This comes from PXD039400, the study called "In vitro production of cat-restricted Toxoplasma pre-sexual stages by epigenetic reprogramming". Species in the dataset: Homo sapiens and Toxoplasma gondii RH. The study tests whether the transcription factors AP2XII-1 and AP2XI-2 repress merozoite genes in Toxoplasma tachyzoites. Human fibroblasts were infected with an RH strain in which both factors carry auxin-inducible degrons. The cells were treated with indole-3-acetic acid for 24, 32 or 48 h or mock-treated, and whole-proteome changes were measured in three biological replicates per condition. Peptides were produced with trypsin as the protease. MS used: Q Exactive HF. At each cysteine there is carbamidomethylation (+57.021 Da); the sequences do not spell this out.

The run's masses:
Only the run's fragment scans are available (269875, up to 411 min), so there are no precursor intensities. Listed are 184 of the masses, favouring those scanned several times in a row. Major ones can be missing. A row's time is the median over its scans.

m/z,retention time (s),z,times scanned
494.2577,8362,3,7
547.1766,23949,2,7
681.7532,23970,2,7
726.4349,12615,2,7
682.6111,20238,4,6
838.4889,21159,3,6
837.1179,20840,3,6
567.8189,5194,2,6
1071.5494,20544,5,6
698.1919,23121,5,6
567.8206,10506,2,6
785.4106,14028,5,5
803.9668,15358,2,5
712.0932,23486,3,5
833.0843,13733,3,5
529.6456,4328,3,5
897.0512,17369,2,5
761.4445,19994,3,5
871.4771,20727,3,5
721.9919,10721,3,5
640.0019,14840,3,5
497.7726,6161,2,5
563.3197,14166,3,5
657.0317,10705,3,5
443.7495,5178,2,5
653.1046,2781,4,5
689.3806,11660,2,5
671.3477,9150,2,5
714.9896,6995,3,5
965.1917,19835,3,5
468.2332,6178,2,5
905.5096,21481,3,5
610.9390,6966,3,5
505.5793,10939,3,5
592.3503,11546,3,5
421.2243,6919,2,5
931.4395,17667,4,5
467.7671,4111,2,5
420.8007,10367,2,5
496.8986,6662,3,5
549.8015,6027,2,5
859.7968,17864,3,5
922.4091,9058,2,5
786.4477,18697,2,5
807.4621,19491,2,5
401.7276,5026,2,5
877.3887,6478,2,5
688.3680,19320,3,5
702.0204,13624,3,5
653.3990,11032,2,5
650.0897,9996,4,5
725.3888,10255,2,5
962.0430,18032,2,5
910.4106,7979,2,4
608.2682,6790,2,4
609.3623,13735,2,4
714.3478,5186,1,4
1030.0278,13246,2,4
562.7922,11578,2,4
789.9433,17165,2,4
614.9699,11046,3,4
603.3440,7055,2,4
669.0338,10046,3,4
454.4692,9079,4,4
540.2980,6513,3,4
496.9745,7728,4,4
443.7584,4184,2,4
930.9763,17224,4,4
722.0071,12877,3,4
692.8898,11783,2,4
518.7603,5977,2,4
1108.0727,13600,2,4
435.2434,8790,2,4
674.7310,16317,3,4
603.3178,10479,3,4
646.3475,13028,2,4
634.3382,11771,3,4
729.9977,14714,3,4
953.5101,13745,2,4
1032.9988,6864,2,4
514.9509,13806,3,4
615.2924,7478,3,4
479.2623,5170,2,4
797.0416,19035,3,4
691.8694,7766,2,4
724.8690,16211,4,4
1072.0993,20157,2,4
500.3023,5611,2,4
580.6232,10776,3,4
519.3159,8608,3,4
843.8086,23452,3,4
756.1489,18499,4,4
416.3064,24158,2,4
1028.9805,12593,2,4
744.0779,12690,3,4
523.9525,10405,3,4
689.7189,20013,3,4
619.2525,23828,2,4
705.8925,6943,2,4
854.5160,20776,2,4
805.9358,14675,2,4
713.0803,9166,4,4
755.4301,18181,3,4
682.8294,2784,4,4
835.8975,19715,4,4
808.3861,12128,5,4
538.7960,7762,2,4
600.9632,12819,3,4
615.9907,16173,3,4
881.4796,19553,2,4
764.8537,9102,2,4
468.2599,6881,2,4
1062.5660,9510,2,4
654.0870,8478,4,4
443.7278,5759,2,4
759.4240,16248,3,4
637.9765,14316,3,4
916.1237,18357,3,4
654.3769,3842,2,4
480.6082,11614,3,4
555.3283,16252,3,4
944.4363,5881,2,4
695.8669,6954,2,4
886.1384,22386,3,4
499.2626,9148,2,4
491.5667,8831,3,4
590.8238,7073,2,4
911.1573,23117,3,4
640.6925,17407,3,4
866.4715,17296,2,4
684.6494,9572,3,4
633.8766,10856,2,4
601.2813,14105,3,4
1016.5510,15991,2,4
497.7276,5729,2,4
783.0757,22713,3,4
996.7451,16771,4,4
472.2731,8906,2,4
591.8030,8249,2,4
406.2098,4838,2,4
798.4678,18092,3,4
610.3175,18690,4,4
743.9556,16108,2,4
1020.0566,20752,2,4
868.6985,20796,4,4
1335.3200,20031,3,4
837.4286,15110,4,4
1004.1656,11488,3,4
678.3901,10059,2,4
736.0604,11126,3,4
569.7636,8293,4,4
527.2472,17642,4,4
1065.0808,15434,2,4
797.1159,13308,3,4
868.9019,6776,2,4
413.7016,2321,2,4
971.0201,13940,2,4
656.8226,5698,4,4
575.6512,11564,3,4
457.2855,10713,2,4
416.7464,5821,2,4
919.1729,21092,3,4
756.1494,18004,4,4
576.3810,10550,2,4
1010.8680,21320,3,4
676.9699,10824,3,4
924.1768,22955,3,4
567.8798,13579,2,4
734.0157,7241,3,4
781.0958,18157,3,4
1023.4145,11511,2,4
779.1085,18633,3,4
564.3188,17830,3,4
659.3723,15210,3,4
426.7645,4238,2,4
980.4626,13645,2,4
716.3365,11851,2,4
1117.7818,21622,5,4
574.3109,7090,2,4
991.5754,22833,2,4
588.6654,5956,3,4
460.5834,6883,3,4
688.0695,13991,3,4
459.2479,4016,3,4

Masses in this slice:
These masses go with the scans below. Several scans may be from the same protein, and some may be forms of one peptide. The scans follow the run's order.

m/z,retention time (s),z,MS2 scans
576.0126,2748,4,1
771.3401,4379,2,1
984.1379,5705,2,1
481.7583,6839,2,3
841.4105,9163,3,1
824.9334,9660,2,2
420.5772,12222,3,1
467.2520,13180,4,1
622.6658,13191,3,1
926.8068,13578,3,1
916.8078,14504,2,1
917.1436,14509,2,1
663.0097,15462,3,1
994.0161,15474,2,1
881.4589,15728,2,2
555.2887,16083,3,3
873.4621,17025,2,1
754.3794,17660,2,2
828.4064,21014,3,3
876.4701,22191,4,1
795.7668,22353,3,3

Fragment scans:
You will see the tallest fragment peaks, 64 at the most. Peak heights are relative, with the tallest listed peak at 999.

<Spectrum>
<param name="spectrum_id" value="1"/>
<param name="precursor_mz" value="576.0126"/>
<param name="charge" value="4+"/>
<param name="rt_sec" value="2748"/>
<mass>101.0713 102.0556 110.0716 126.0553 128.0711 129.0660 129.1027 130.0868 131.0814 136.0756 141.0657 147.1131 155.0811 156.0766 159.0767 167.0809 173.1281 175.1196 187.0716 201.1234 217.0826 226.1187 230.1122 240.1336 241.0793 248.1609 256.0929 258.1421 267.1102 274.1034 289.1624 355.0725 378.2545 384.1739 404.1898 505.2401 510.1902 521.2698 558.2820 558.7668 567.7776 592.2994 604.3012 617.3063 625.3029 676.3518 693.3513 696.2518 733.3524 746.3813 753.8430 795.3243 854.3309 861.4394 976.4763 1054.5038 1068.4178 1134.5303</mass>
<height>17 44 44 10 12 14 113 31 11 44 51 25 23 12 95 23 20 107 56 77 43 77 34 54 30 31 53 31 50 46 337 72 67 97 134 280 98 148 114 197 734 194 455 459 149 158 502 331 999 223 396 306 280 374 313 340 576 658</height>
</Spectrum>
Fragment assignments:
m/z 102.0556: immonium E
m/z 110.0716: immonium H
m/z 159.0767: a2
m/z 173.1281: int VT-CO
m/z 175.1196: y1
m/z 187.0716: b2
m/z 201.1234: int VT
m/z 217.0826: int TD
m/z 256.0929: int SGE-H2O
m/z 267.1102: int EH
m/z 274.1034: int SGE
m/z 289.1624: y2
m/z 404.1898: y3
m/z 505.2401: y4
m/z 558.7668: y10-H2O²⁺
m/z 567.7776: y10²⁺
m/z 604.3012: y5
m/z 617.3063: y11²⁺
m/z 696.2518: b6
m/z 733.3524: y6
m/z 753.8430: y14²⁺
m/z 795.3243: b7
m/z 861.4394: y7
m/z 976.4763: y8
m/z 1068.4178: b10
m/z 1134.5303: y10
Proposed peptide: GENEHEVSGEVGTDKEVTDNR
P(correct): 99%
From: Guanylate binding protein, putative (BN1205_106310, B6KR20, Toxoplasma gondii)

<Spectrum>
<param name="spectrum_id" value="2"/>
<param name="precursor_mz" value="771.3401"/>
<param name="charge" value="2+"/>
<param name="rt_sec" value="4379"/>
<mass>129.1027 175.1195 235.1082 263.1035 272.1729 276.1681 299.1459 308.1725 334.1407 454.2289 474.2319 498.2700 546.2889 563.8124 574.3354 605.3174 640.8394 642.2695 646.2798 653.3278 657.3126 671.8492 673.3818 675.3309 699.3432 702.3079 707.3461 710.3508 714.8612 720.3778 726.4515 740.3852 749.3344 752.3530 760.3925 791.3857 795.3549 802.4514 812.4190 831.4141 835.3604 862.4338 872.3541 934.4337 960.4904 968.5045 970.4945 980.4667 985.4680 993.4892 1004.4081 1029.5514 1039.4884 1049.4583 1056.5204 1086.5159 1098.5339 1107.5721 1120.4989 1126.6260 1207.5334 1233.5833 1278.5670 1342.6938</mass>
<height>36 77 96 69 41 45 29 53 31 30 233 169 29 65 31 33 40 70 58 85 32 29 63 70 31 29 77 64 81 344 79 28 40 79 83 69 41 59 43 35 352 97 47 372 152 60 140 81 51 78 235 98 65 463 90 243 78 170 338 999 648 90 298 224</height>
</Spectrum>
Fragment assignments:
m/z 175.1195: y1
m/z 235.1082: a2
m/z 263.1035: b2
m/z 334.1407: b3
m/z 546.2889: y4
m/z 675.3309: y5
m/z 835.3604: y6
m/z 934.4337: y7
m/z 1049.4583: y8
m/z 1120.4989: y9
m/z 1207.5334: y10
m/z 1278.5670: y11
Proposed peptide: DFASADVCEEELR picked at isotope +1
P(correct): 99%
From: Guanylate binding protein, putative (BN1205_106310, B6KR20, Toxoplasma gondii)

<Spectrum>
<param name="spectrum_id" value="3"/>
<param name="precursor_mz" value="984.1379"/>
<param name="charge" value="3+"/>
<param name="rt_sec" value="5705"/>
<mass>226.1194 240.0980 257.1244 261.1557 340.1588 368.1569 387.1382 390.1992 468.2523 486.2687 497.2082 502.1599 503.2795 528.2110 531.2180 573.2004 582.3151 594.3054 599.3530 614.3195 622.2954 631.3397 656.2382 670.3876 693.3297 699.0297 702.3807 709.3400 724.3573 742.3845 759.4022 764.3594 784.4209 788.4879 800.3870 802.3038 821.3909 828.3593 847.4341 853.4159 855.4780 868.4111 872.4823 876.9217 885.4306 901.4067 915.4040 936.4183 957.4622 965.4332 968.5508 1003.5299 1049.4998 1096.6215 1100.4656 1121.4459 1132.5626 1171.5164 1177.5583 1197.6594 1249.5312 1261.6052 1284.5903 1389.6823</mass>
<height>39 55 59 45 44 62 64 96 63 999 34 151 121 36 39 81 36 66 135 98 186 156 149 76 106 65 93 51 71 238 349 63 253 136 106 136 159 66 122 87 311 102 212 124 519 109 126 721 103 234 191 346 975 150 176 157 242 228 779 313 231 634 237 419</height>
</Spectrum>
Fragment assignments:
m/z 257.1244: int QQ
m/z 390.1992: y3
m/z 503.2795: y4
m/z 614.3195: y5-NH3
m/z 622.2954: b6
m/z 631.3397: y5
m/z 693.3297: b7
m/z 742.3845: y6-NH3
m/z 759.4022: y6
m/z 821.3909: b8
m/z 872.4823: y7
m/z 901.4067: b16-NH3²⁺
m/z 936.4183: b9
m/z 965.4332: b17-H2O²⁺
m/z 1003.5299: y8
m/z 1049.4998: b10
m/z 1132.5626: y9
m/z 1177.5583: b11
m/z 1261.6052: y10
m/z 1389.6823: y11
Proposed peptide: GQEGLHAQDIQQQQQEEMIQQLNEK
P(correct): 99%
From: Guanylate binding protein, putative (BN1205_106310, B6KR20, Toxoplasma gondii)

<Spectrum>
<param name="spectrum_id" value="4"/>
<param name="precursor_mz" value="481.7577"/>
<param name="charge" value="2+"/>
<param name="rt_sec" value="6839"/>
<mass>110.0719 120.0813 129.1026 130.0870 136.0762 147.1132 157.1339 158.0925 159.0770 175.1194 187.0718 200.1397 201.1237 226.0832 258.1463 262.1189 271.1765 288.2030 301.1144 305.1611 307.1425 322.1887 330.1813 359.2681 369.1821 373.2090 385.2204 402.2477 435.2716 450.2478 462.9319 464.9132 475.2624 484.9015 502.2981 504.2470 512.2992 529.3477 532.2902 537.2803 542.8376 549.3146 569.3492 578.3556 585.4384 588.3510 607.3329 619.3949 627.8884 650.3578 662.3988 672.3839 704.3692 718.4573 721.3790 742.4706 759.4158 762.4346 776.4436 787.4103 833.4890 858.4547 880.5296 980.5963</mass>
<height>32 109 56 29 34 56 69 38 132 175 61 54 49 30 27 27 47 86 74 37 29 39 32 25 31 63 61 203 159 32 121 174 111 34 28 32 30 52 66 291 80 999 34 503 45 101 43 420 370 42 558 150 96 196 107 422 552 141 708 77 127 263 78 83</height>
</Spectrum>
Fragment assignments:
m/z 120.0813: immonium F
m/z 158.0925: y1-NH3
m/z 159.0770: a2
m/z 175.1194: y1
m/z 187.0718: b2
m/z 262.1189: int FN
m/z 271.1765: y2-NH3
m/z 288.2030: y2
m/z 301.1144: b3
m/z 385.2204: y3-NH3
m/z 402.2477: y3
m/z 532.2902: y4-NH3
m/z 549.3146: y4
m/z 662.3988: y5
m/z 759.4158: y6-NH3
m/z 776.4436: y6
Proposed peptide: DANLFNLR
P(correct): 99%
From: Guanylate binding protein, putative (BN1205_106310, B6KR20, Toxoplasma gondii)

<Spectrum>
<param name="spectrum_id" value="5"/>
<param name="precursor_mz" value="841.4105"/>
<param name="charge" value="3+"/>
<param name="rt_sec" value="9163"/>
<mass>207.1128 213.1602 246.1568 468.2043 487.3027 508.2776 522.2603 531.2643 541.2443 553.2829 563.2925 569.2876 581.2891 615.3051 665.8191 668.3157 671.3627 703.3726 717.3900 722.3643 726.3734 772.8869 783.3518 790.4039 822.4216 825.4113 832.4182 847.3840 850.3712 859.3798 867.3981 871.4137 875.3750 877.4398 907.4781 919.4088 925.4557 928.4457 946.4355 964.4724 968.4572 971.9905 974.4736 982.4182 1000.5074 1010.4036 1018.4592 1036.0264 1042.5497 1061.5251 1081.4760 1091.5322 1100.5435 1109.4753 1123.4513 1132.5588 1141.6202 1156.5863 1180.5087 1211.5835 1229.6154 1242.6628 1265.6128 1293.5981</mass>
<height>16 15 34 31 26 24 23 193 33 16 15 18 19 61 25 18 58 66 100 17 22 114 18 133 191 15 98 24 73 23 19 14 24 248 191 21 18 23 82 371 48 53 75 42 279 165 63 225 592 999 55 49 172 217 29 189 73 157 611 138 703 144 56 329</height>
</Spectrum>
Fragment assignments:
m/z 207.1128: a2
m/z 468.2043: int HCVA
m/z 487.3027: y4
m/z 522.2603: y10-H2O²⁺
m/z 531.2643: y10²⁺
m/z 615.3051: y12²⁺
m/z 703.3726: y6
m/z 790.4039: y7
m/z 850.3712: b7
m/z 877.4398: y8
m/z 964.4724: y9
m/z 1010.4036: b8
m/z 1018.4592: b19²⁺
m/z 1061.5251: y10
m/z 1081.4760: a9
m/z 1109.4753: b9
m/z 1132.5588: y11
m/z 1180.5087: b10
m/z 1229.6154: y12
m/z 1293.5981: b11
Proposed peptide: SFYDSIHCVALPAPSSSSEALQR
P(correct): 99%
From: Guanylate binding protein, putative (BN1205_106310, B6KR20, Toxoplasma gondii)

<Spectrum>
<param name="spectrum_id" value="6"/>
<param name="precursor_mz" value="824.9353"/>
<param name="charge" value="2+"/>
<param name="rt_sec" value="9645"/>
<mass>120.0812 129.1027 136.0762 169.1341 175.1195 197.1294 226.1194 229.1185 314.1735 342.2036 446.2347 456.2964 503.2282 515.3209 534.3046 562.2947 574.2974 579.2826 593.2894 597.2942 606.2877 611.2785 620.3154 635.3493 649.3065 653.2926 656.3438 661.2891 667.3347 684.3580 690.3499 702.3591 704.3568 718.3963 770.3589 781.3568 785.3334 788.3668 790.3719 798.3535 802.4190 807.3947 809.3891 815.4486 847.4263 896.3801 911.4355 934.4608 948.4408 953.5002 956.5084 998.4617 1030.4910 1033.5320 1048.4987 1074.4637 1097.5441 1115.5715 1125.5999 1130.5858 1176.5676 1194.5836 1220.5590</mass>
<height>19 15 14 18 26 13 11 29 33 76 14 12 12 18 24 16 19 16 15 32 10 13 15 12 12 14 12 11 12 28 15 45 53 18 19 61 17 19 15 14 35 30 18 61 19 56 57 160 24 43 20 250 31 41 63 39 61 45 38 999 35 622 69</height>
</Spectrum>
Fragment assignments:
m/z 136.0762: immonium Y
m/z 175.1195: y1
m/z 229.1185: b2
m/z 342.2036: b3
m/z 534.3046: y4
m/z 635.3493: y5
m/z 661.2891: int PVSEM[Oxidation]T
m/z 702.3591: y12-NH3²⁺
m/z 911.4355: y7
m/z 934.4608: y8-CH4SO
m/z 998.4617: y8
m/z 1033.5320: y9-CH4SO
m/z 1097.5441: y9
m/z 1115.5715: b10
m/z 1130.5858: y10-CH4SO
m/z 1176.5676: y10-H2O
m/z 1194.5836: y10
Proposed peptide: LDLLPVSEM[Oxidation]TPVYR
P(correct): 99%
From: Guanylate binding protein, putative (BN1205_106310, B6KR20, Toxoplasma gondii)

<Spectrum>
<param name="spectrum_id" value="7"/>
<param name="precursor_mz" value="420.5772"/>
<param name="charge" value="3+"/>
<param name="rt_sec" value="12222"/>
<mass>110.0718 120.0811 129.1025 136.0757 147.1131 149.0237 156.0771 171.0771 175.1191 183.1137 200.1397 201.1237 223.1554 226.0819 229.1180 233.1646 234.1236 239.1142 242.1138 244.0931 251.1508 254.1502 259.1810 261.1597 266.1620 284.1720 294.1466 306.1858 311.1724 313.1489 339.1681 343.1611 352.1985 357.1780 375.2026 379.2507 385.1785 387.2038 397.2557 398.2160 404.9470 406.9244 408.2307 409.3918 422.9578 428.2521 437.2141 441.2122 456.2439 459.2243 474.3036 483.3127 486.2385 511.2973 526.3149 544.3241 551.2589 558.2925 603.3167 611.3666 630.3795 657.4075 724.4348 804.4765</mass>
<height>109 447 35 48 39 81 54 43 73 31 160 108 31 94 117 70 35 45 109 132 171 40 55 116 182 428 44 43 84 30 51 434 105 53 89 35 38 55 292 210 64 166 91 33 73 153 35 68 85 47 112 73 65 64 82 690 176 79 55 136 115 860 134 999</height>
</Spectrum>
Fragment assignments:
m/z 110.0718: immonium H
m/z 120.0811: immonium F
m/z 129.1025: y1-H2O
m/z 147.1131: y1
m/z 201.1237: a2
m/z 223.1554: int LH-CO
m/z 226.0819: int EN-H2O
m/z 229.1180: b2
m/z 233.1646: int LF-CO
m/z 244.0931: int EN
m/z 251.1508: int LH
m/z 261.1597: int LF
m/z 266.1620: y2-H2O
m/z 284.1720: y2
m/z 339.1681: int ENL-H2O
m/z 343.1611: b3
m/z 357.1780: int ENL
m/z 375.2026: int NLF
m/z 397.2557: y3
m/z 398.2160: int FLH
m/z 408.2307: int FLF
m/z 428.2521: a4
m/z 456.2439: b4
m/z 526.3149: y4-H2O
m/z 544.3241: y4
m/z 603.3167: b5
m/z 657.4075: y5
m/z 804.4765: y6
Proposed peptide: VENLFLFLHK
P(correct): 99%
From: Guanylate binding protein, putative (BN1205_106310, B6KR20, Toxoplasma gondii)

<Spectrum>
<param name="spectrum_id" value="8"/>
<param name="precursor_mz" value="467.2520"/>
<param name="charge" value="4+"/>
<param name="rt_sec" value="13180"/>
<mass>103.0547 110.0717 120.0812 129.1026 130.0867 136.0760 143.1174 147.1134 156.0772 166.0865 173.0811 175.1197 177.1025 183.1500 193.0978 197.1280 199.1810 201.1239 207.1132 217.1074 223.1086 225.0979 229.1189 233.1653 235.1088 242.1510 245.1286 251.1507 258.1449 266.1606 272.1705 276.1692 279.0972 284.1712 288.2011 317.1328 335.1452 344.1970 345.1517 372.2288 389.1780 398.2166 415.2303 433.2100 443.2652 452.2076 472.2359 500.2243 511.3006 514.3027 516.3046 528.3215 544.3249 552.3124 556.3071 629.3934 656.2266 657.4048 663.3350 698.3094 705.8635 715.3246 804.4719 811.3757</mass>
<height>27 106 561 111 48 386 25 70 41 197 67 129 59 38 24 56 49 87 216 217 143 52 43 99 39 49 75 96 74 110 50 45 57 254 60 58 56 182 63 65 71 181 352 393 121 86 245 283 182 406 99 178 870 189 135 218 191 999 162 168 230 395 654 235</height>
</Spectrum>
Against scan 7, this peptide measures about 606.27 Da heavier. Shared peaks include scan 7's y1, y2, y4, y5 and y6.
Fragment assignments:
m/z 110.0717: immonium H
m/z 120.0812: immonium F
m/z 129.1026: y1-H2O
m/z 130.0867: y1-NH3
m/z 136.0760: immonium Y
m/z 147.1134: y1
m/z 207.1132: a2
m/z 235.1088: b2
m/z 266.1606: y2-H2O
m/z 284.1712: y2
m/z 398.2166: int FLH
m/z 472.2359: int DEKV
m/z 511.3006: int LFLH
m/z 516.3046: y8²⁺
m/z 544.3249: y4
m/z 657.4048: y5
m/z 804.4719: y6
Proposed peptide: AYDEKVENLFLFLHK
P(correct): 99%
From: Guanylate binding protein, putative (BN1205_106310, B6KR20, Toxoplasma gondii)

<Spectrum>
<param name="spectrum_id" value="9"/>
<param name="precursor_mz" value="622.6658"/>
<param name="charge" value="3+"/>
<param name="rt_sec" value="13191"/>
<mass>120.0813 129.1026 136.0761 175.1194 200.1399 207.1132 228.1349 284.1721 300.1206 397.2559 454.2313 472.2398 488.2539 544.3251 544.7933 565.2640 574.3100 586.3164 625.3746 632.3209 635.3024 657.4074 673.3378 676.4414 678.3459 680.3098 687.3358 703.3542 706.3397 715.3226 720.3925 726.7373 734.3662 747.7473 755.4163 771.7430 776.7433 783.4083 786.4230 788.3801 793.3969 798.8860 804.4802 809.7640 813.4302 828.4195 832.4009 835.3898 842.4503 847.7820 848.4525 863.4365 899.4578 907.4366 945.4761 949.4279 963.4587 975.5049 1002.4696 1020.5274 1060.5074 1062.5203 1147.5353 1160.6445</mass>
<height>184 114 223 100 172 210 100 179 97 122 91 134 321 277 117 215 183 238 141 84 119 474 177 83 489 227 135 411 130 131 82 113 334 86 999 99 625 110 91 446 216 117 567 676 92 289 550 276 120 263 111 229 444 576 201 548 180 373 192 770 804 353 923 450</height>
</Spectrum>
The same neutral mass as scan 8, in a different charge state and at about the same time. Recurring here: scan 8's y2, y4, y5 and y6.
Fragment assignments:
m/z 120.0813: immonium F
m/z 129.1026: y1-H2O
m/z 136.0761: immonium Y
m/z 207.1132: a2
m/z 284.1721: y2
m/z 397.2559: y3
m/z 472.2398: int DEKV
m/z 544.3251: y4
m/z 657.4074: y5
m/z 678.3459: a6
m/z 706.3397: b6
m/z 783.4083: b13-NH3²⁺
m/z 804.4802: y6
m/z 835.3898: b7
m/z 949.4279: b8
m/z 1062.5203: b9
m/z 1160.6445: y9
Proposed peptide: AYDEKVENLFLFLHK
P(correct): 99%
From: Guanylate binding protein, putative (BN1205_106310, B6KR20, Toxoplasma gondii)

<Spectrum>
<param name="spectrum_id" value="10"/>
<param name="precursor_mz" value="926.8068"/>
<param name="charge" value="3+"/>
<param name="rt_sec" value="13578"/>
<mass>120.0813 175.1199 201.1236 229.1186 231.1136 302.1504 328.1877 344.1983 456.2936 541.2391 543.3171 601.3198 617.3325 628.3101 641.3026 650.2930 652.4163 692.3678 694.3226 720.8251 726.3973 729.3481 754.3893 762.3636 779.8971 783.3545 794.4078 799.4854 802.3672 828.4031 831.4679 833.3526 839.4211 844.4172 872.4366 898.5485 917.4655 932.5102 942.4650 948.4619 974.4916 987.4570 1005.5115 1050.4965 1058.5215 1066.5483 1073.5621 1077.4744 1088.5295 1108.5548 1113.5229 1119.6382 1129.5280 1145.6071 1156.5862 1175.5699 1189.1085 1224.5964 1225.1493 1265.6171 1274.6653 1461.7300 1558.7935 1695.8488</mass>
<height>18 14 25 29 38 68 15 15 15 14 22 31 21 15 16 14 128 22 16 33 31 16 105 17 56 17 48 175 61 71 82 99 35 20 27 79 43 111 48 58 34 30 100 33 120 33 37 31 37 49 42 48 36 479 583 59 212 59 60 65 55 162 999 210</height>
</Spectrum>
Fragment assignments:
m/z 120.0813: immonium F
m/z 175.1199: y1
m/z 201.1236: int TV
m/z 231.1136: b2-H2O
m/z 302.1504: b3-H2O
m/z 344.1983: int FPV
m/z 601.3198: y5
m/z 617.3325: int PVGYTV
m/z 779.8971: y14²⁺
m/z 802.3672: y6-NH3
m/z 839.4211: y15-H2O²⁺
m/z 1005.5115: y8
m/z 1058.5215: y19²⁺
m/z 1156.5862: y21²⁺
m/z 1265.6171: y23²⁺
m/z 1461.7300: y13
m/z 1558.7935: y14
m/z 1695.8488: y15
Proposed peptide: FTAFPVGYTVHPGTQGLSVW[Dioxidation]SEPLR
P(correct): 40%
From: Guanylate binding protein, putative (BN1205_106310, B6KR20, Toxoplasma gondii), if the peptide is right

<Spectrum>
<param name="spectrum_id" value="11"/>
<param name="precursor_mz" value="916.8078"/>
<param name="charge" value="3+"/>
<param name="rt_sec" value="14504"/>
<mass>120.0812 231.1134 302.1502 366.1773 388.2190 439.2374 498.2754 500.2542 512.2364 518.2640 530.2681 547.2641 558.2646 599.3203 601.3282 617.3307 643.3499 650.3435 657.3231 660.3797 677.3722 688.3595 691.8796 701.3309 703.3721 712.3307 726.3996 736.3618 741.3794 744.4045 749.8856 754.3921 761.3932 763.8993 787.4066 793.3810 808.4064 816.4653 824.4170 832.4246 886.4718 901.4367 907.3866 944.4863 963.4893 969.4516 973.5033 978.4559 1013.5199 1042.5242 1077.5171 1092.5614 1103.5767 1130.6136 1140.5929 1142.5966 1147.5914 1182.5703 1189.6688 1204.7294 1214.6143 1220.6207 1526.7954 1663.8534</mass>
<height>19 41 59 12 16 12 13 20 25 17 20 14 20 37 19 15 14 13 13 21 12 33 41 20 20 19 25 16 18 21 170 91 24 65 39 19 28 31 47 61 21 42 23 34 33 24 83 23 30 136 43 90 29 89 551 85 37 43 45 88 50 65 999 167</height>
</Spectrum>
Fragment assignments:
m/z 120.0812: immonium F
m/z 231.1134: b2-H2O
m/z 302.1502: b3-H2O
m/z 601.3282: y5
m/z 617.3307: int PVGYTV
m/z 763.8993: y14²⁺
m/z 787.4066: y6
m/z 793.3810: b15-H2O²⁺
m/z 832.4246: y15²⁺
m/z 886.4718: y7
m/z 973.5033: y8
m/z 1042.5242: y19²⁺
m/z 1140.5929: y21²⁺
m/z 1220.6207: b11
m/z 1526.7954: y14
m/z 1663.8534: y15
Proposed peptide: FTAFPVGYTVHPGTQGLSVWSEPLR picked at isotope +2
P(correct): 90%
From: Guanylate binding protein, putative (BN1205_106310, B6KR20, Toxoplasma gondii)

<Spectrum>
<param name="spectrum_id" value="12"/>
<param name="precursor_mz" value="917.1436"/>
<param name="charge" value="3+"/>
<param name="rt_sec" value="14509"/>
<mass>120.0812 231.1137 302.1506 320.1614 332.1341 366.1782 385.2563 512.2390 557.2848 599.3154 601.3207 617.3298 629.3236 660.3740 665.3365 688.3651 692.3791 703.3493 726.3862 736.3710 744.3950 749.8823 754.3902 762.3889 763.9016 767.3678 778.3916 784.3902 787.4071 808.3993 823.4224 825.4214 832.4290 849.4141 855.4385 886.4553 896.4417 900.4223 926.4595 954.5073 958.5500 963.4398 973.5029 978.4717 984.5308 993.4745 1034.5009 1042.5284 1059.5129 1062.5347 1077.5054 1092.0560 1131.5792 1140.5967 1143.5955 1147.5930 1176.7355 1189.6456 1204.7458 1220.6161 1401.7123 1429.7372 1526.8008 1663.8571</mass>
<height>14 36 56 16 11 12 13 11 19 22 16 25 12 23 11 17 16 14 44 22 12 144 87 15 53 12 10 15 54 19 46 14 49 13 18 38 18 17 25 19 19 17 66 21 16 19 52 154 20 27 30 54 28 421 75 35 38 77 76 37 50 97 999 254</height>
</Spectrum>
Fragment assignments:
m/z 120.0812: immonium F
m/z 231.1137: b2-H2O
m/z 302.1506: b3-H2O
m/z 320.1614: b3
m/z 385.2563: y3
m/z 601.3207: y5
m/z 617.3298: int PVGYTV
m/z 763.9016: y14²⁺
m/z 787.4071: y6
m/z 823.4224: y15-H2O²⁺
m/z 832.4290: y15²⁺
m/z 973.5029: y8
m/z 1042.5284: y19²⁺
m/z 1092.0560: y20²⁺
m/z 1131.5792: y21-H2O²⁺
m/z 1140.5967: y21²⁺
m/z 1143.5955: y10
m/z 1220.6161: b11
m/z 1429.7372: y13
m/z 1526.8008: y14
m/z 1663.8571: y15
Proposed peptide: FTAFPVGYTVHPGTQGLSVWSEPLR picked at isotope +3
P(correct): 99%
From: Guanylate binding protein, putative (BN1205_106310, B6KR20, Toxoplasma gondii)

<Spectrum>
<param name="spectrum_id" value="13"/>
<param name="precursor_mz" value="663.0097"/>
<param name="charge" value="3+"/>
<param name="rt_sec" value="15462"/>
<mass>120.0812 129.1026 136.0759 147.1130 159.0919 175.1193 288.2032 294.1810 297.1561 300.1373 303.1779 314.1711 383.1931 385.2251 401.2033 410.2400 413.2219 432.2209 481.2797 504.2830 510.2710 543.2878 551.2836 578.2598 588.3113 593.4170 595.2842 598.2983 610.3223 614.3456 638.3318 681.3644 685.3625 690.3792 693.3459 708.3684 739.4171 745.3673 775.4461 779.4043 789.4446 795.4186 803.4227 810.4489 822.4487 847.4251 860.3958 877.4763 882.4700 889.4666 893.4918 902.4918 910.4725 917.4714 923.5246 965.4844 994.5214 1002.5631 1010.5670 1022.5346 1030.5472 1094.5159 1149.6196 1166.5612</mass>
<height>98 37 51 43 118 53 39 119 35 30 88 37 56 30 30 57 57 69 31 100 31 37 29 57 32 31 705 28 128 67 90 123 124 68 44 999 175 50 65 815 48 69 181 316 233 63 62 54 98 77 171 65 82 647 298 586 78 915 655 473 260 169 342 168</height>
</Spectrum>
Fragment assignments:
m/z 136.0759: immonium Y
m/z 159.0919: immonium W
m/z 175.1193: y1
m/z 297.1561: int APQ
m/z 300.1373: int PMA
m/z 303.1779: y2
m/z 314.1711: int LAE
m/z 385.2251: a4
m/z 410.2400: int PQAL
m/z 413.2219: b4
m/z 432.2209: y3
m/z 481.2797: int PQALA
m/z 510.2710: b5
m/z 578.2598: y4-NH3
m/z 595.2842: y4
m/z 610.3223: int PQALAE
m/z 638.3318: b6
m/z 708.3684: y5
m/z 779.4043: y6
m/z 822.4487: b8
m/z 893.4918: b9
m/z 965.4844: y7
m/z 1022.5346: b10
Proposed peptide: LPMAPQALAEWAIYEQR
P(correct): 99%
From: Guanylate binding protein, putative (BN1205_106310, B6KR20, Toxoplasma gondii)

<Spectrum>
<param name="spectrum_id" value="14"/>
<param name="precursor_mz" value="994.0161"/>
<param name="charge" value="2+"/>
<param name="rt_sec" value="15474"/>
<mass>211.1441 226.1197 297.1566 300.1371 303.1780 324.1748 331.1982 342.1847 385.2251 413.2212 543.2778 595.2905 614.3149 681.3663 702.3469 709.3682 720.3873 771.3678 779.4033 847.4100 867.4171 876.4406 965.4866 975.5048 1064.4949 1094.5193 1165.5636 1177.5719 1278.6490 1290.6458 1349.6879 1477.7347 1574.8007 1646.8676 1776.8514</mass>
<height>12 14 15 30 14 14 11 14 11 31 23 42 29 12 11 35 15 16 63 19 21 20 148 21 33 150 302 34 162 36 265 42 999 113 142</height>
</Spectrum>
Same neutral mass as scan 13, at another charge and at about the same time. Recurring here: scan 13's b4, y2, y4, y6 and y7.
Fragment assignments:
m/z 211.1441: b2
m/z 226.1197: int PQ
m/z 297.1566: int APQ
m/z 300.1371: int PMA
m/z 303.1780: y2
m/z 324.1748: b3-H2O
m/z 342.1847: b3
m/z 385.2251: a4
m/z 413.2212: b4
m/z 595.2905: y4
m/z 709.3682: b7
m/z 779.4033: y6
m/z 965.4866: y7
m/z 1094.5193: y8
m/z 1165.5636: y9
m/z 1278.6490: y10
m/z 1349.6879: y11
m/z 1477.7347: y12
m/z 1574.8007: y13
m/z 1776.8514: y15
Proposed peptide: LPMAPQALAEWAIYEQR
P(correct): 99%
From: Guanylate binding protein, putative (BN1205_106310, B6KR20, Toxoplasma gondii)

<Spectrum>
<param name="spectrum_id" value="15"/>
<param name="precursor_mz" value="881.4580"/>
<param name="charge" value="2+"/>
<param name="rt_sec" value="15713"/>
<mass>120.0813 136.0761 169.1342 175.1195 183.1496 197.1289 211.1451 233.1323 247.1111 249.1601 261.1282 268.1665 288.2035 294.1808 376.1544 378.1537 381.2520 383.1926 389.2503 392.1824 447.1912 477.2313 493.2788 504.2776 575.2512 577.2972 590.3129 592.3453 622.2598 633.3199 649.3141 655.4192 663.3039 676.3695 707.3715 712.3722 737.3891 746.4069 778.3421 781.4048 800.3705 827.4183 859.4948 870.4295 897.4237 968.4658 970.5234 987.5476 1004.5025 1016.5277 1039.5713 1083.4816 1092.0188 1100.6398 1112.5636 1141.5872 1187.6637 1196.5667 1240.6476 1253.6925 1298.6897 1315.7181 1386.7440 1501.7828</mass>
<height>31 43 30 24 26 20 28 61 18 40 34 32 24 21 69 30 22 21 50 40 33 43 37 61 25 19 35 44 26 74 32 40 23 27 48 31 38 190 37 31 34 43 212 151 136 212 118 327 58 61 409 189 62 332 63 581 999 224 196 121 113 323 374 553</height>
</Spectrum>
Fragment assignments:
m/z 175.1195: y1
m/z 197.1289: b2-CH4SO
m/z 233.1323: a2
m/z 261.1282: b2
m/z 376.1544: b3
m/z 383.1926: b4-CH4SO
m/z 389.2503: y3
m/z 447.1912: b4
m/z 504.2776: y4
m/z 575.2512: b5
m/z 633.3199: y5
m/z 746.4069: y6
m/z 859.4948: y7
m/z 970.5234: y8-NH3
m/z 987.5476: y8
m/z 1100.6398: y9
m/z 1112.5636: b10-NH3
m/z 1187.6637: y10
m/z 1298.6897: y11-NH3
m/z 1315.7181: y11
m/z 1386.7440: y12
m/z 1501.7828: y13
Proposed peptide: M[Oxidation]IDAQSLQLLEDLTR
P(correct): 99%
From: Guanylate binding protein, putative (BN1205_106310, B6KR20, Toxoplasma gondii)

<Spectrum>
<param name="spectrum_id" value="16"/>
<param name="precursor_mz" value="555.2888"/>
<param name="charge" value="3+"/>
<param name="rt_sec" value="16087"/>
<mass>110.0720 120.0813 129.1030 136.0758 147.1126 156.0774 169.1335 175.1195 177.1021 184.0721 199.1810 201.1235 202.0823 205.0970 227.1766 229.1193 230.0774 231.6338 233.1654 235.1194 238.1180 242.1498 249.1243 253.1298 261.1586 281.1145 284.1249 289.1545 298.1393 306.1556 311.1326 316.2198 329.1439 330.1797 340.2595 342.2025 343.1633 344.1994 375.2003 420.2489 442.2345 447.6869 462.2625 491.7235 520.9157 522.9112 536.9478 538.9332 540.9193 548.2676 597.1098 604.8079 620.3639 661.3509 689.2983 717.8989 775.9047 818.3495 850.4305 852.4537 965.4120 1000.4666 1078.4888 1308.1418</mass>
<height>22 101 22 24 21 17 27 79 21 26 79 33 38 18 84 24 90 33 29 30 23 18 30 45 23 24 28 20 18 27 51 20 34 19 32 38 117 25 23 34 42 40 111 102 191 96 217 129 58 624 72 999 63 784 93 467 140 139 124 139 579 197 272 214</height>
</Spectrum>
Fragment assignments:
m/z 120.0813: immonium F
m/z 175.1195: y1
m/z 199.1810: int LL-CO
m/z 201.1235: int DL-CO
m/z 202.0823: a2
m/z 227.1766: int LL
m/z 229.1193: int DL
m/z 230.0774: b2
m/z 231.6338: y3²⁺
m/z 233.1654: int LF-CO
m/z 261.1586: int LF
m/z 340.2595: int LLL
m/z 342.2025: int DLL
m/z 343.1633: b3
m/z 462.2625: y3
m/z 491.7235: y7²⁺
m/z 548.2676: y8²⁺
m/z 604.8079: y9²⁺
m/z 661.3509: y10²⁺
m/z 689.2983: y5-NH3
m/z 717.8989: y11²⁺
m/z 818.3495: y6-NH3
m/z 965.4120: y7-NH3
m/z 1078.4888: y8-NH3
Proposed peptide: NDLLLLFEEDMRR
P(correct): 99%
From: Guanylate binding protein, putative (BN1205_106310, B6KR20, Toxoplasma gondii)

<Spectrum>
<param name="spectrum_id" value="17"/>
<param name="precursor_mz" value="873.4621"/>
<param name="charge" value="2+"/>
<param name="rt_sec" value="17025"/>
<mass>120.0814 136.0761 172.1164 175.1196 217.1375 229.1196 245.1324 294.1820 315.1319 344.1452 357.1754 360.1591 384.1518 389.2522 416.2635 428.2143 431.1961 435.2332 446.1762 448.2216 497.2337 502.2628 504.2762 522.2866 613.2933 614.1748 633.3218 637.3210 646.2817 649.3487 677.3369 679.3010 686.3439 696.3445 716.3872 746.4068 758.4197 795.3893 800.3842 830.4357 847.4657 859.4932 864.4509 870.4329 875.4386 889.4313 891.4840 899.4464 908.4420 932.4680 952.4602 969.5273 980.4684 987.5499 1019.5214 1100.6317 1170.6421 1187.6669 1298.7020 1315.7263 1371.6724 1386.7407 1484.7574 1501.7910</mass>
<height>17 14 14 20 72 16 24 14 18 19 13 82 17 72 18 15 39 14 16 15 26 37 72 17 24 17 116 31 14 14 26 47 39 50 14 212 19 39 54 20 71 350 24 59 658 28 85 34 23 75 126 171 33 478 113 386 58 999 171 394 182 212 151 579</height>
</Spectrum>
Relative to scan 15, this peptide measures about 15.99 Da lighter. Shared peaks include that scan's y5, y6, y7, y8, y9, y10, y11 and y13. Shifted by that mass: that scan's b2 to 245.1324, b3 to 360.1591, b4 to 431.1961.
Fragment assignments:
m/z 175.1196: y1
m/z 217.1375: a2
m/z 229.1196: int ID
m/z 245.1324: b2
m/z 315.1319: int DAQ
m/z 360.1591: b3
m/z 389.2522: y3
m/z 428.2143: int IDAQ
m/z 431.1961: b4
m/z 504.2762: y4
m/z 633.3218: y5
m/z 646.2817: b6
m/z 746.4068: y6
m/z 859.4932: y7
m/z 864.4509: prec-H2O²⁺
m/z 987.5499: y8
m/z 1100.6317: y9
m/z 1170.6421: y10-NH3
m/z 1187.6669: y10
m/z 1298.7020: y11-NH3
m/z 1315.7263: y11
m/z 1484.7574: y13-NH3
m/z 1501.7910: y13
Proposed peptide: MIDAQSLQLLEDLTR
P(correct): 99%
From: Guanylate binding protein, putative (BN1205_106310, B6KR20, Toxoplasma gondii)

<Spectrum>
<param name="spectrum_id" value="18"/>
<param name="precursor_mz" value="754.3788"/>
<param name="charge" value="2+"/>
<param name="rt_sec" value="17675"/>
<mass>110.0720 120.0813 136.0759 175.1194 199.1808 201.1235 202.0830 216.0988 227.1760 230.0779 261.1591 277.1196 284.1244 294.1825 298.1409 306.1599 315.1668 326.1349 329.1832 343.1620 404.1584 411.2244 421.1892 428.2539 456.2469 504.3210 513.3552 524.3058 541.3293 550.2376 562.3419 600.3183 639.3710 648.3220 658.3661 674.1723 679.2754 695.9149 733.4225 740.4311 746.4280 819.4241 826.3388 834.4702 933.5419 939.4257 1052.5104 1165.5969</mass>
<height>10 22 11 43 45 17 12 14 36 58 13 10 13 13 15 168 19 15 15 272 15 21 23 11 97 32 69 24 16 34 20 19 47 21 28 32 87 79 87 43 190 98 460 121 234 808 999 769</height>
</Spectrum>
Against scan 16, the neutral mass is about 156.10 Da lighter. Shared peaks include that scan's b2, b3 and y1. Moved by the same mass: that scan's y3 to 306.1599 (y2 here).
Fragment assignments:
m/z 120.0813: immonium F
m/z 175.1194: y1
m/z 199.1808: int LL-CO
m/z 202.0830: a2
m/z 227.1760: int LL
m/z 230.0779: b2
m/z 261.1591: int LF
m/z 277.1196: int FE
m/z 306.1599: y2
m/z 315.1668: a3
m/z 326.1349: b3-NH3
m/z 343.1620: b3
m/z 404.1584: y3-NH3
m/z 421.1892: y3
m/z 428.2539: a4
m/z 456.2469: b4
m/z 679.2754: y5
m/z 826.3388: y6
m/z 939.4257: y7
m/z 1052.5104: y8
m/z 1165.5969: y9
Proposed peptide: NDLLLLFEEDMR
P(correct): 99%
From: Guanylate binding protein, putative (BN1205_106310, B6KR20, Toxoplasma gondii)

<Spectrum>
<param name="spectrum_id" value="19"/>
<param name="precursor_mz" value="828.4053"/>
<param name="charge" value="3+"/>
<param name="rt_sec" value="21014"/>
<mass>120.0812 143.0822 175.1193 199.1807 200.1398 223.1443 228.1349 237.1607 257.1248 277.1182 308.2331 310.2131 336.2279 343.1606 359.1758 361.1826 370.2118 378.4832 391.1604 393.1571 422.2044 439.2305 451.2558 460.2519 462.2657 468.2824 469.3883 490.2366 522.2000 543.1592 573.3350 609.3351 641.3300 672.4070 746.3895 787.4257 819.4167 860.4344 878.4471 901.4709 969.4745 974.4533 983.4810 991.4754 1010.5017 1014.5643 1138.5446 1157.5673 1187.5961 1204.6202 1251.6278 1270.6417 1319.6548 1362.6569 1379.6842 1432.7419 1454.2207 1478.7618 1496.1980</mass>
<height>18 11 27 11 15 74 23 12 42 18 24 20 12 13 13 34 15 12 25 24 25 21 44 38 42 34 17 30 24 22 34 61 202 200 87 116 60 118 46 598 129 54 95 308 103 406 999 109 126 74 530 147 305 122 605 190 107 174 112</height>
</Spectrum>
Fragment assignments:
m/z 120.0812: immonium F
m/z 143.0822: b2
m/z 175.1193: y1
m/z 200.1398: int NL-CO
m/z 228.1349: int NL
m/z 257.1248: b3
m/z 277.1182: int FE
m/z 343.1606: int ENV
m/z 359.1758: int LNM
m/z 370.2118: b4
m/z 391.1604: int FEN
m/z 393.1571: int NMF
m/z 422.2044: y7-NH3²⁺
m/z 462.2657: y4
m/z 522.2000: int NMFE
m/z 609.3351: y5
m/z 746.3895: y6
m/z 860.4344: y7
m/z 974.4533: y8-NH3
m/z 991.4754: y8
m/z 1138.5446: y9
m/z 1251.6278: y10
m/z 1362.6569: y11-NH3
m/z 1379.6842: y11
m/z 1478.7618: y12
Proposed peptide: AANLNMFENVQIFMNHFSTVR
P(correct): 99%
From: Guanylate binding protein, putative (BN1205_106310, B6KR20, Toxoplasma gondii)

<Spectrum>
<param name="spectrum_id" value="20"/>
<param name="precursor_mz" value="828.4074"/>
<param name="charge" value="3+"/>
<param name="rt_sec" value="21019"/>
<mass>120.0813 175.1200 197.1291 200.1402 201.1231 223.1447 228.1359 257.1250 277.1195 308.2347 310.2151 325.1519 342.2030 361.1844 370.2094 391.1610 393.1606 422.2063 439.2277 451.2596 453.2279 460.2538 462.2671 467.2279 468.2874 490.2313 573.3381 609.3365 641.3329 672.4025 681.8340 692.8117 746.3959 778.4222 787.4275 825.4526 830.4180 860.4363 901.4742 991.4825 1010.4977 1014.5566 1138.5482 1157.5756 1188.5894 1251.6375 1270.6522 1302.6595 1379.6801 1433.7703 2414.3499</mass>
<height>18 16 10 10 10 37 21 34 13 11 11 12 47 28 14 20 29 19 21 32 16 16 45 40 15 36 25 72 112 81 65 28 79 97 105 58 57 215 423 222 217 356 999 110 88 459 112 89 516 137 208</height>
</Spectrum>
Same precursor as scan 19 and at about the same time. Recurring here: scan 19's y4, y5, y6, y7, y8, y9, y10 and y11.
Fragment assignments:
m/z 120.0813: immonium F
m/z 175.1200: y1
m/z 200.1402: int NL-CO
m/z 201.1231: int TV
m/z 228.1359: int NL
m/z 257.1250: b3
m/z 277.1195: int FE
m/z 370.2094: b4
m/z 391.1610: int FEN
m/z 393.1606: int NMF
m/z 422.2063: y7-NH3²⁺
m/z 462.2671: y4
m/z 467.2279: b5-NH3
m/z 490.2313: int FENV
m/z 609.3365: y5
m/z 681.8340: y11-NH3²⁺
m/z 746.3959: y6
m/z 860.4363: y7
m/z 991.4825: y8
m/z 1138.5482: y9
m/z 1251.6375: y10
m/z 1379.6801: y11
Proposed peptide: AANLNMFENVQIFMNHFSTVR
P(correct): 99%
From: Guanylate binding protein, putative (BN1205_106310, B6KR20, Toxoplasma gondii)

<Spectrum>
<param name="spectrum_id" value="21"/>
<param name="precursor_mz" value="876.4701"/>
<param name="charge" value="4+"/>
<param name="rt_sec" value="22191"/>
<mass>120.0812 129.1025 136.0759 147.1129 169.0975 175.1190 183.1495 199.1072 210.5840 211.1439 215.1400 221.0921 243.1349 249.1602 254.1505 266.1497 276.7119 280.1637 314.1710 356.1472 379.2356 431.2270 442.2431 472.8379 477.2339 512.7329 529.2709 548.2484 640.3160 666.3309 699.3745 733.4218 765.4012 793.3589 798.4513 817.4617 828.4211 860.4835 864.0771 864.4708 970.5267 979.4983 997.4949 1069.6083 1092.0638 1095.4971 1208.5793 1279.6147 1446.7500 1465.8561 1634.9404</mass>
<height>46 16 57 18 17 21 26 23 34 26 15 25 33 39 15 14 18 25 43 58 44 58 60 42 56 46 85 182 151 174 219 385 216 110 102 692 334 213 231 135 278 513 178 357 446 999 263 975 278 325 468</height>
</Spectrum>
Fragment assignments:
m/z 129.1025: y1-H2O
m/z 136.0759: immonium Y
m/z 147.1129: y1
m/z 169.0975: int PA
m/z 183.1495: int IP-CO
m/z 211.1439: int IP
m/z 215.1400: int LE-CO
m/z 243.1349: int LE
m/z 266.1497: int PAP
m/z 314.1710: int EAL
m/z 379.2356: int IPAP
m/z 442.2431: y4
m/z 477.2339: int AYIE
m/z 512.7329: b9²⁺
m/z 548.2484: b10²⁺
m/z 640.3160: b12²⁺
m/z 699.3745: y7
m/z 733.4218: y15²⁺
m/z 798.4513: y8
m/z 817.4617: y17²⁺
m/z 970.5267: y10
m/z 1069.6083: y11
m/z 1095.4971: b10
m/z 1208.5793: b11
m/z 1279.6147: b12
m/z 1465.8561: y15
Proposed peptide: HTGLEIDEEALAYIEAIPAPISVVTAVGSIHTGK picked at isotope +1
P(correct): 90%
From: Guanylate binding protein, putative (BN1205_106310, B6KR20, Toxoplasma gondii)

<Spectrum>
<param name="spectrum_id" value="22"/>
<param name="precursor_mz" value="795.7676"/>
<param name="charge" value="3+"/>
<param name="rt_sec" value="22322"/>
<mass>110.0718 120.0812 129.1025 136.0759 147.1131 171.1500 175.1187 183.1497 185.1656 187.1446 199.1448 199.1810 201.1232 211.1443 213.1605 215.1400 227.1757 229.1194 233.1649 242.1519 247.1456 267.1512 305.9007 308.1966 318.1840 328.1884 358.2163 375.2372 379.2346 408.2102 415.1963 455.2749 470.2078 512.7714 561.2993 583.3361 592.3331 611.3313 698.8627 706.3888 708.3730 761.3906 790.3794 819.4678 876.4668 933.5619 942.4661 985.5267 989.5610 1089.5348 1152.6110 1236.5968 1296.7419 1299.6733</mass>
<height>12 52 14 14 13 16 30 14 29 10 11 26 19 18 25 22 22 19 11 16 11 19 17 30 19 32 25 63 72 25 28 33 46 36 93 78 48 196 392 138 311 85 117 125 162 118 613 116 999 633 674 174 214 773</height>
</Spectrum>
Fragment assignments:
m/z 110.0718: immonium H
m/z 120.0812: immonium F
m/z 175.1187: y1
m/z 183.1497: int LP-CO
m/z 201.1232: int SL
m/z 211.1443: int LP
m/z 233.1649: a2
m/z 308.1966: int LPP
m/z 375.2372: y3
m/z 379.2346: int PPAL
m/z 561.2993: y5
m/z 583.3361: b11-H2O²⁺
m/z 592.3331: b11²⁺
m/z 611.3313: b5
m/z 698.8627: y12²⁺
m/z 708.3730: b6
m/z 876.4668: b8
m/z 942.4661: y8
m/z 989.5610: b9
m/z 1089.5348: y9
m/z 1296.7419: b12
m/z 1299.6733: y11
Proposed peptide: FLNVHPPALPPLFFSFADSLR
P(correct): 99%
From: Guanylate binding protein, putative (BN1205_106310, B6KR20, Toxoplasma gondii)

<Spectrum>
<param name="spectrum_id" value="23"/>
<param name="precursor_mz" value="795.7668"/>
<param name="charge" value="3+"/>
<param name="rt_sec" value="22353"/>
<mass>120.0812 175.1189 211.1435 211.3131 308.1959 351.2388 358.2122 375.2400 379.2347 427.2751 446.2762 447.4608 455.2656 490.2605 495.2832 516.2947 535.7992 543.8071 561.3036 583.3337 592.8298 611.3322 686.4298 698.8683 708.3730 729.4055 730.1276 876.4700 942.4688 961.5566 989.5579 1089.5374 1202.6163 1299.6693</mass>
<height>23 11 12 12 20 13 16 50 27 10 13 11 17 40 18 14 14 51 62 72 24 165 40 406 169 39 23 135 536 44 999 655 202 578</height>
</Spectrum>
Same precursor as scan 22. The peaks in common include that scan's b9, y1, y3, y5, y8, y9, y11 and y12²⁺.
Fragment assignments:
m/z 120.0812: immonium F
m/z 175.1189: y1
m/z 211.1435: int LP
m/z 308.1959: int LPP
m/z 358.2122: y3-NH3
m/z 375.2400: y3
m/z 379.2347: int PPAL
m/z 455.2656: int PPLF
m/z 490.2605: y4
m/z 495.2832: b9²⁺
m/z 543.8071: b10²⁺
m/z 561.3036: y5
m/z 583.3337: b11-H2O²⁺
m/z 611.3322: b5
m/z 698.8683: y12²⁺
m/z 708.3730: b6
m/z 876.4700: b8
m/z 942.4688: y8
m/z 961.5566: a9
m/z 989.5579: b9
m/z 1089.5374: y9
m/z 1202.6163: y10
m/z 1299.6693: y11
Proposed peptide: FLNVHPPALPPLFFSFADSLR
P(correct): 99%
From: Guanylate binding protein, putative (BN1205_106310, B6KR20, Toxoplasma gondii)

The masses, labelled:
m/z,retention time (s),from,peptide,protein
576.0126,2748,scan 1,GENEHEVSGEVGTDKEVTDNR,"Guanylate binding protein, putative (B6KR20)"
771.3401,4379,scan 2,DFASADVCEEELR picked at isotope +1,"Guanylate binding protein, putative (B6KR20)"
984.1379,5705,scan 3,GQEGLHAQDIQQQQQEEMIQQLNEK,"Guanylate binding protein, putative (B6KR20)"
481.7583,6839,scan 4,DANLFNLR,"Guanylate binding protein, putative (B6KR20)"
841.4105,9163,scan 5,SFYDSIHCVALPAPSSSSEALQR,"Guanylate binding protein, putative (B6KR20)"
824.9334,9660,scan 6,LDLLPVSEM[Oxidation]TPVYR,"Guanylate binding protein, putative (B6KR20)"
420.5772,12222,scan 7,VENLFLFLHK,"Guanylate binding protein, putative (B6KR20)"
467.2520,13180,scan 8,AYDEKVENLFLFLHK,"Guanylate binding protein, putative (B6KR20)"
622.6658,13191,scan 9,AYDEKVENLFLFLHK,"Guanylate binding protein, putative (B6KR20)"
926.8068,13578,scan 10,FTAFPVGYTVHPGTQGLSVW[Dioxidation]SEPLR (only a guess),"Guanylate binding protein, putative (B6KR20), if the peptide is right"
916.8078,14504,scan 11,FTAFPVGYTVHPGTQGLSVWSEPLR picked at isotope +2,"Guanylate binding protein, putative (B6KR20)"
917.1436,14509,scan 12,FTAFPVGYTVHPGTQGLSVWSEPLR picked at isotope +3,"Guanylate binding protein, putative (B6KR20)"
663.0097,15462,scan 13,LPMAPQALAEWAIYEQR,"Guanylate binding protein, putative (B6KR20)"
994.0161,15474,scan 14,LPMAPQALAEWAIYEQR,"Guanylate binding protein, putative (B6KR20)"
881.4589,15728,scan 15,M[Oxidation]IDAQSLQLLEDLTR,"Guanylate binding protein, putative (B6KR20)"
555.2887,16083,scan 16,NDLLLLFEEDMRR,"Guanylate binding protein, putative (B6KR20)"
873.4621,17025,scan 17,MIDAQSLQLLEDLTR,"Guanylate binding protein, putative (B6KR20)"
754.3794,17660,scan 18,NDLLLLFEEDMR,"Guanylate binding protein, putative (B6KR20)"
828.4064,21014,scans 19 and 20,AANLNMFENVQIFMNHFSTVR,"Guanylate binding protein, putative (B6KR20)"
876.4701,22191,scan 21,HTGLEIDEEALAYIEAIPAPISVVTAVGSIHTGK picked at isotope +1,"Guanylate binding protein, putative (B6KR20)"
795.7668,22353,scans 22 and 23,FLNVHPPALPPLFFSFADSLR,"Guanylate binding protein, putative (B6KR20)"

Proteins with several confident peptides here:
- Scans 1, 2, 3, 4, 5, 6, 7, 8, 9, 11, 12, 13, 14, 15, 16, 17, 18, 19, 20, 21, 22 and 23: 16 peptides of Guanylate binding protein, putative (BN1205_106310, B6KR20, Toxoplasma gondii). These scans cover residues 164-197, 238-262, 334-356, 492-528, 596-616, 640-660, 666-699, 712-736, 774-790 and 806-833 of its 1281 residues. Scan 10 may belong here too.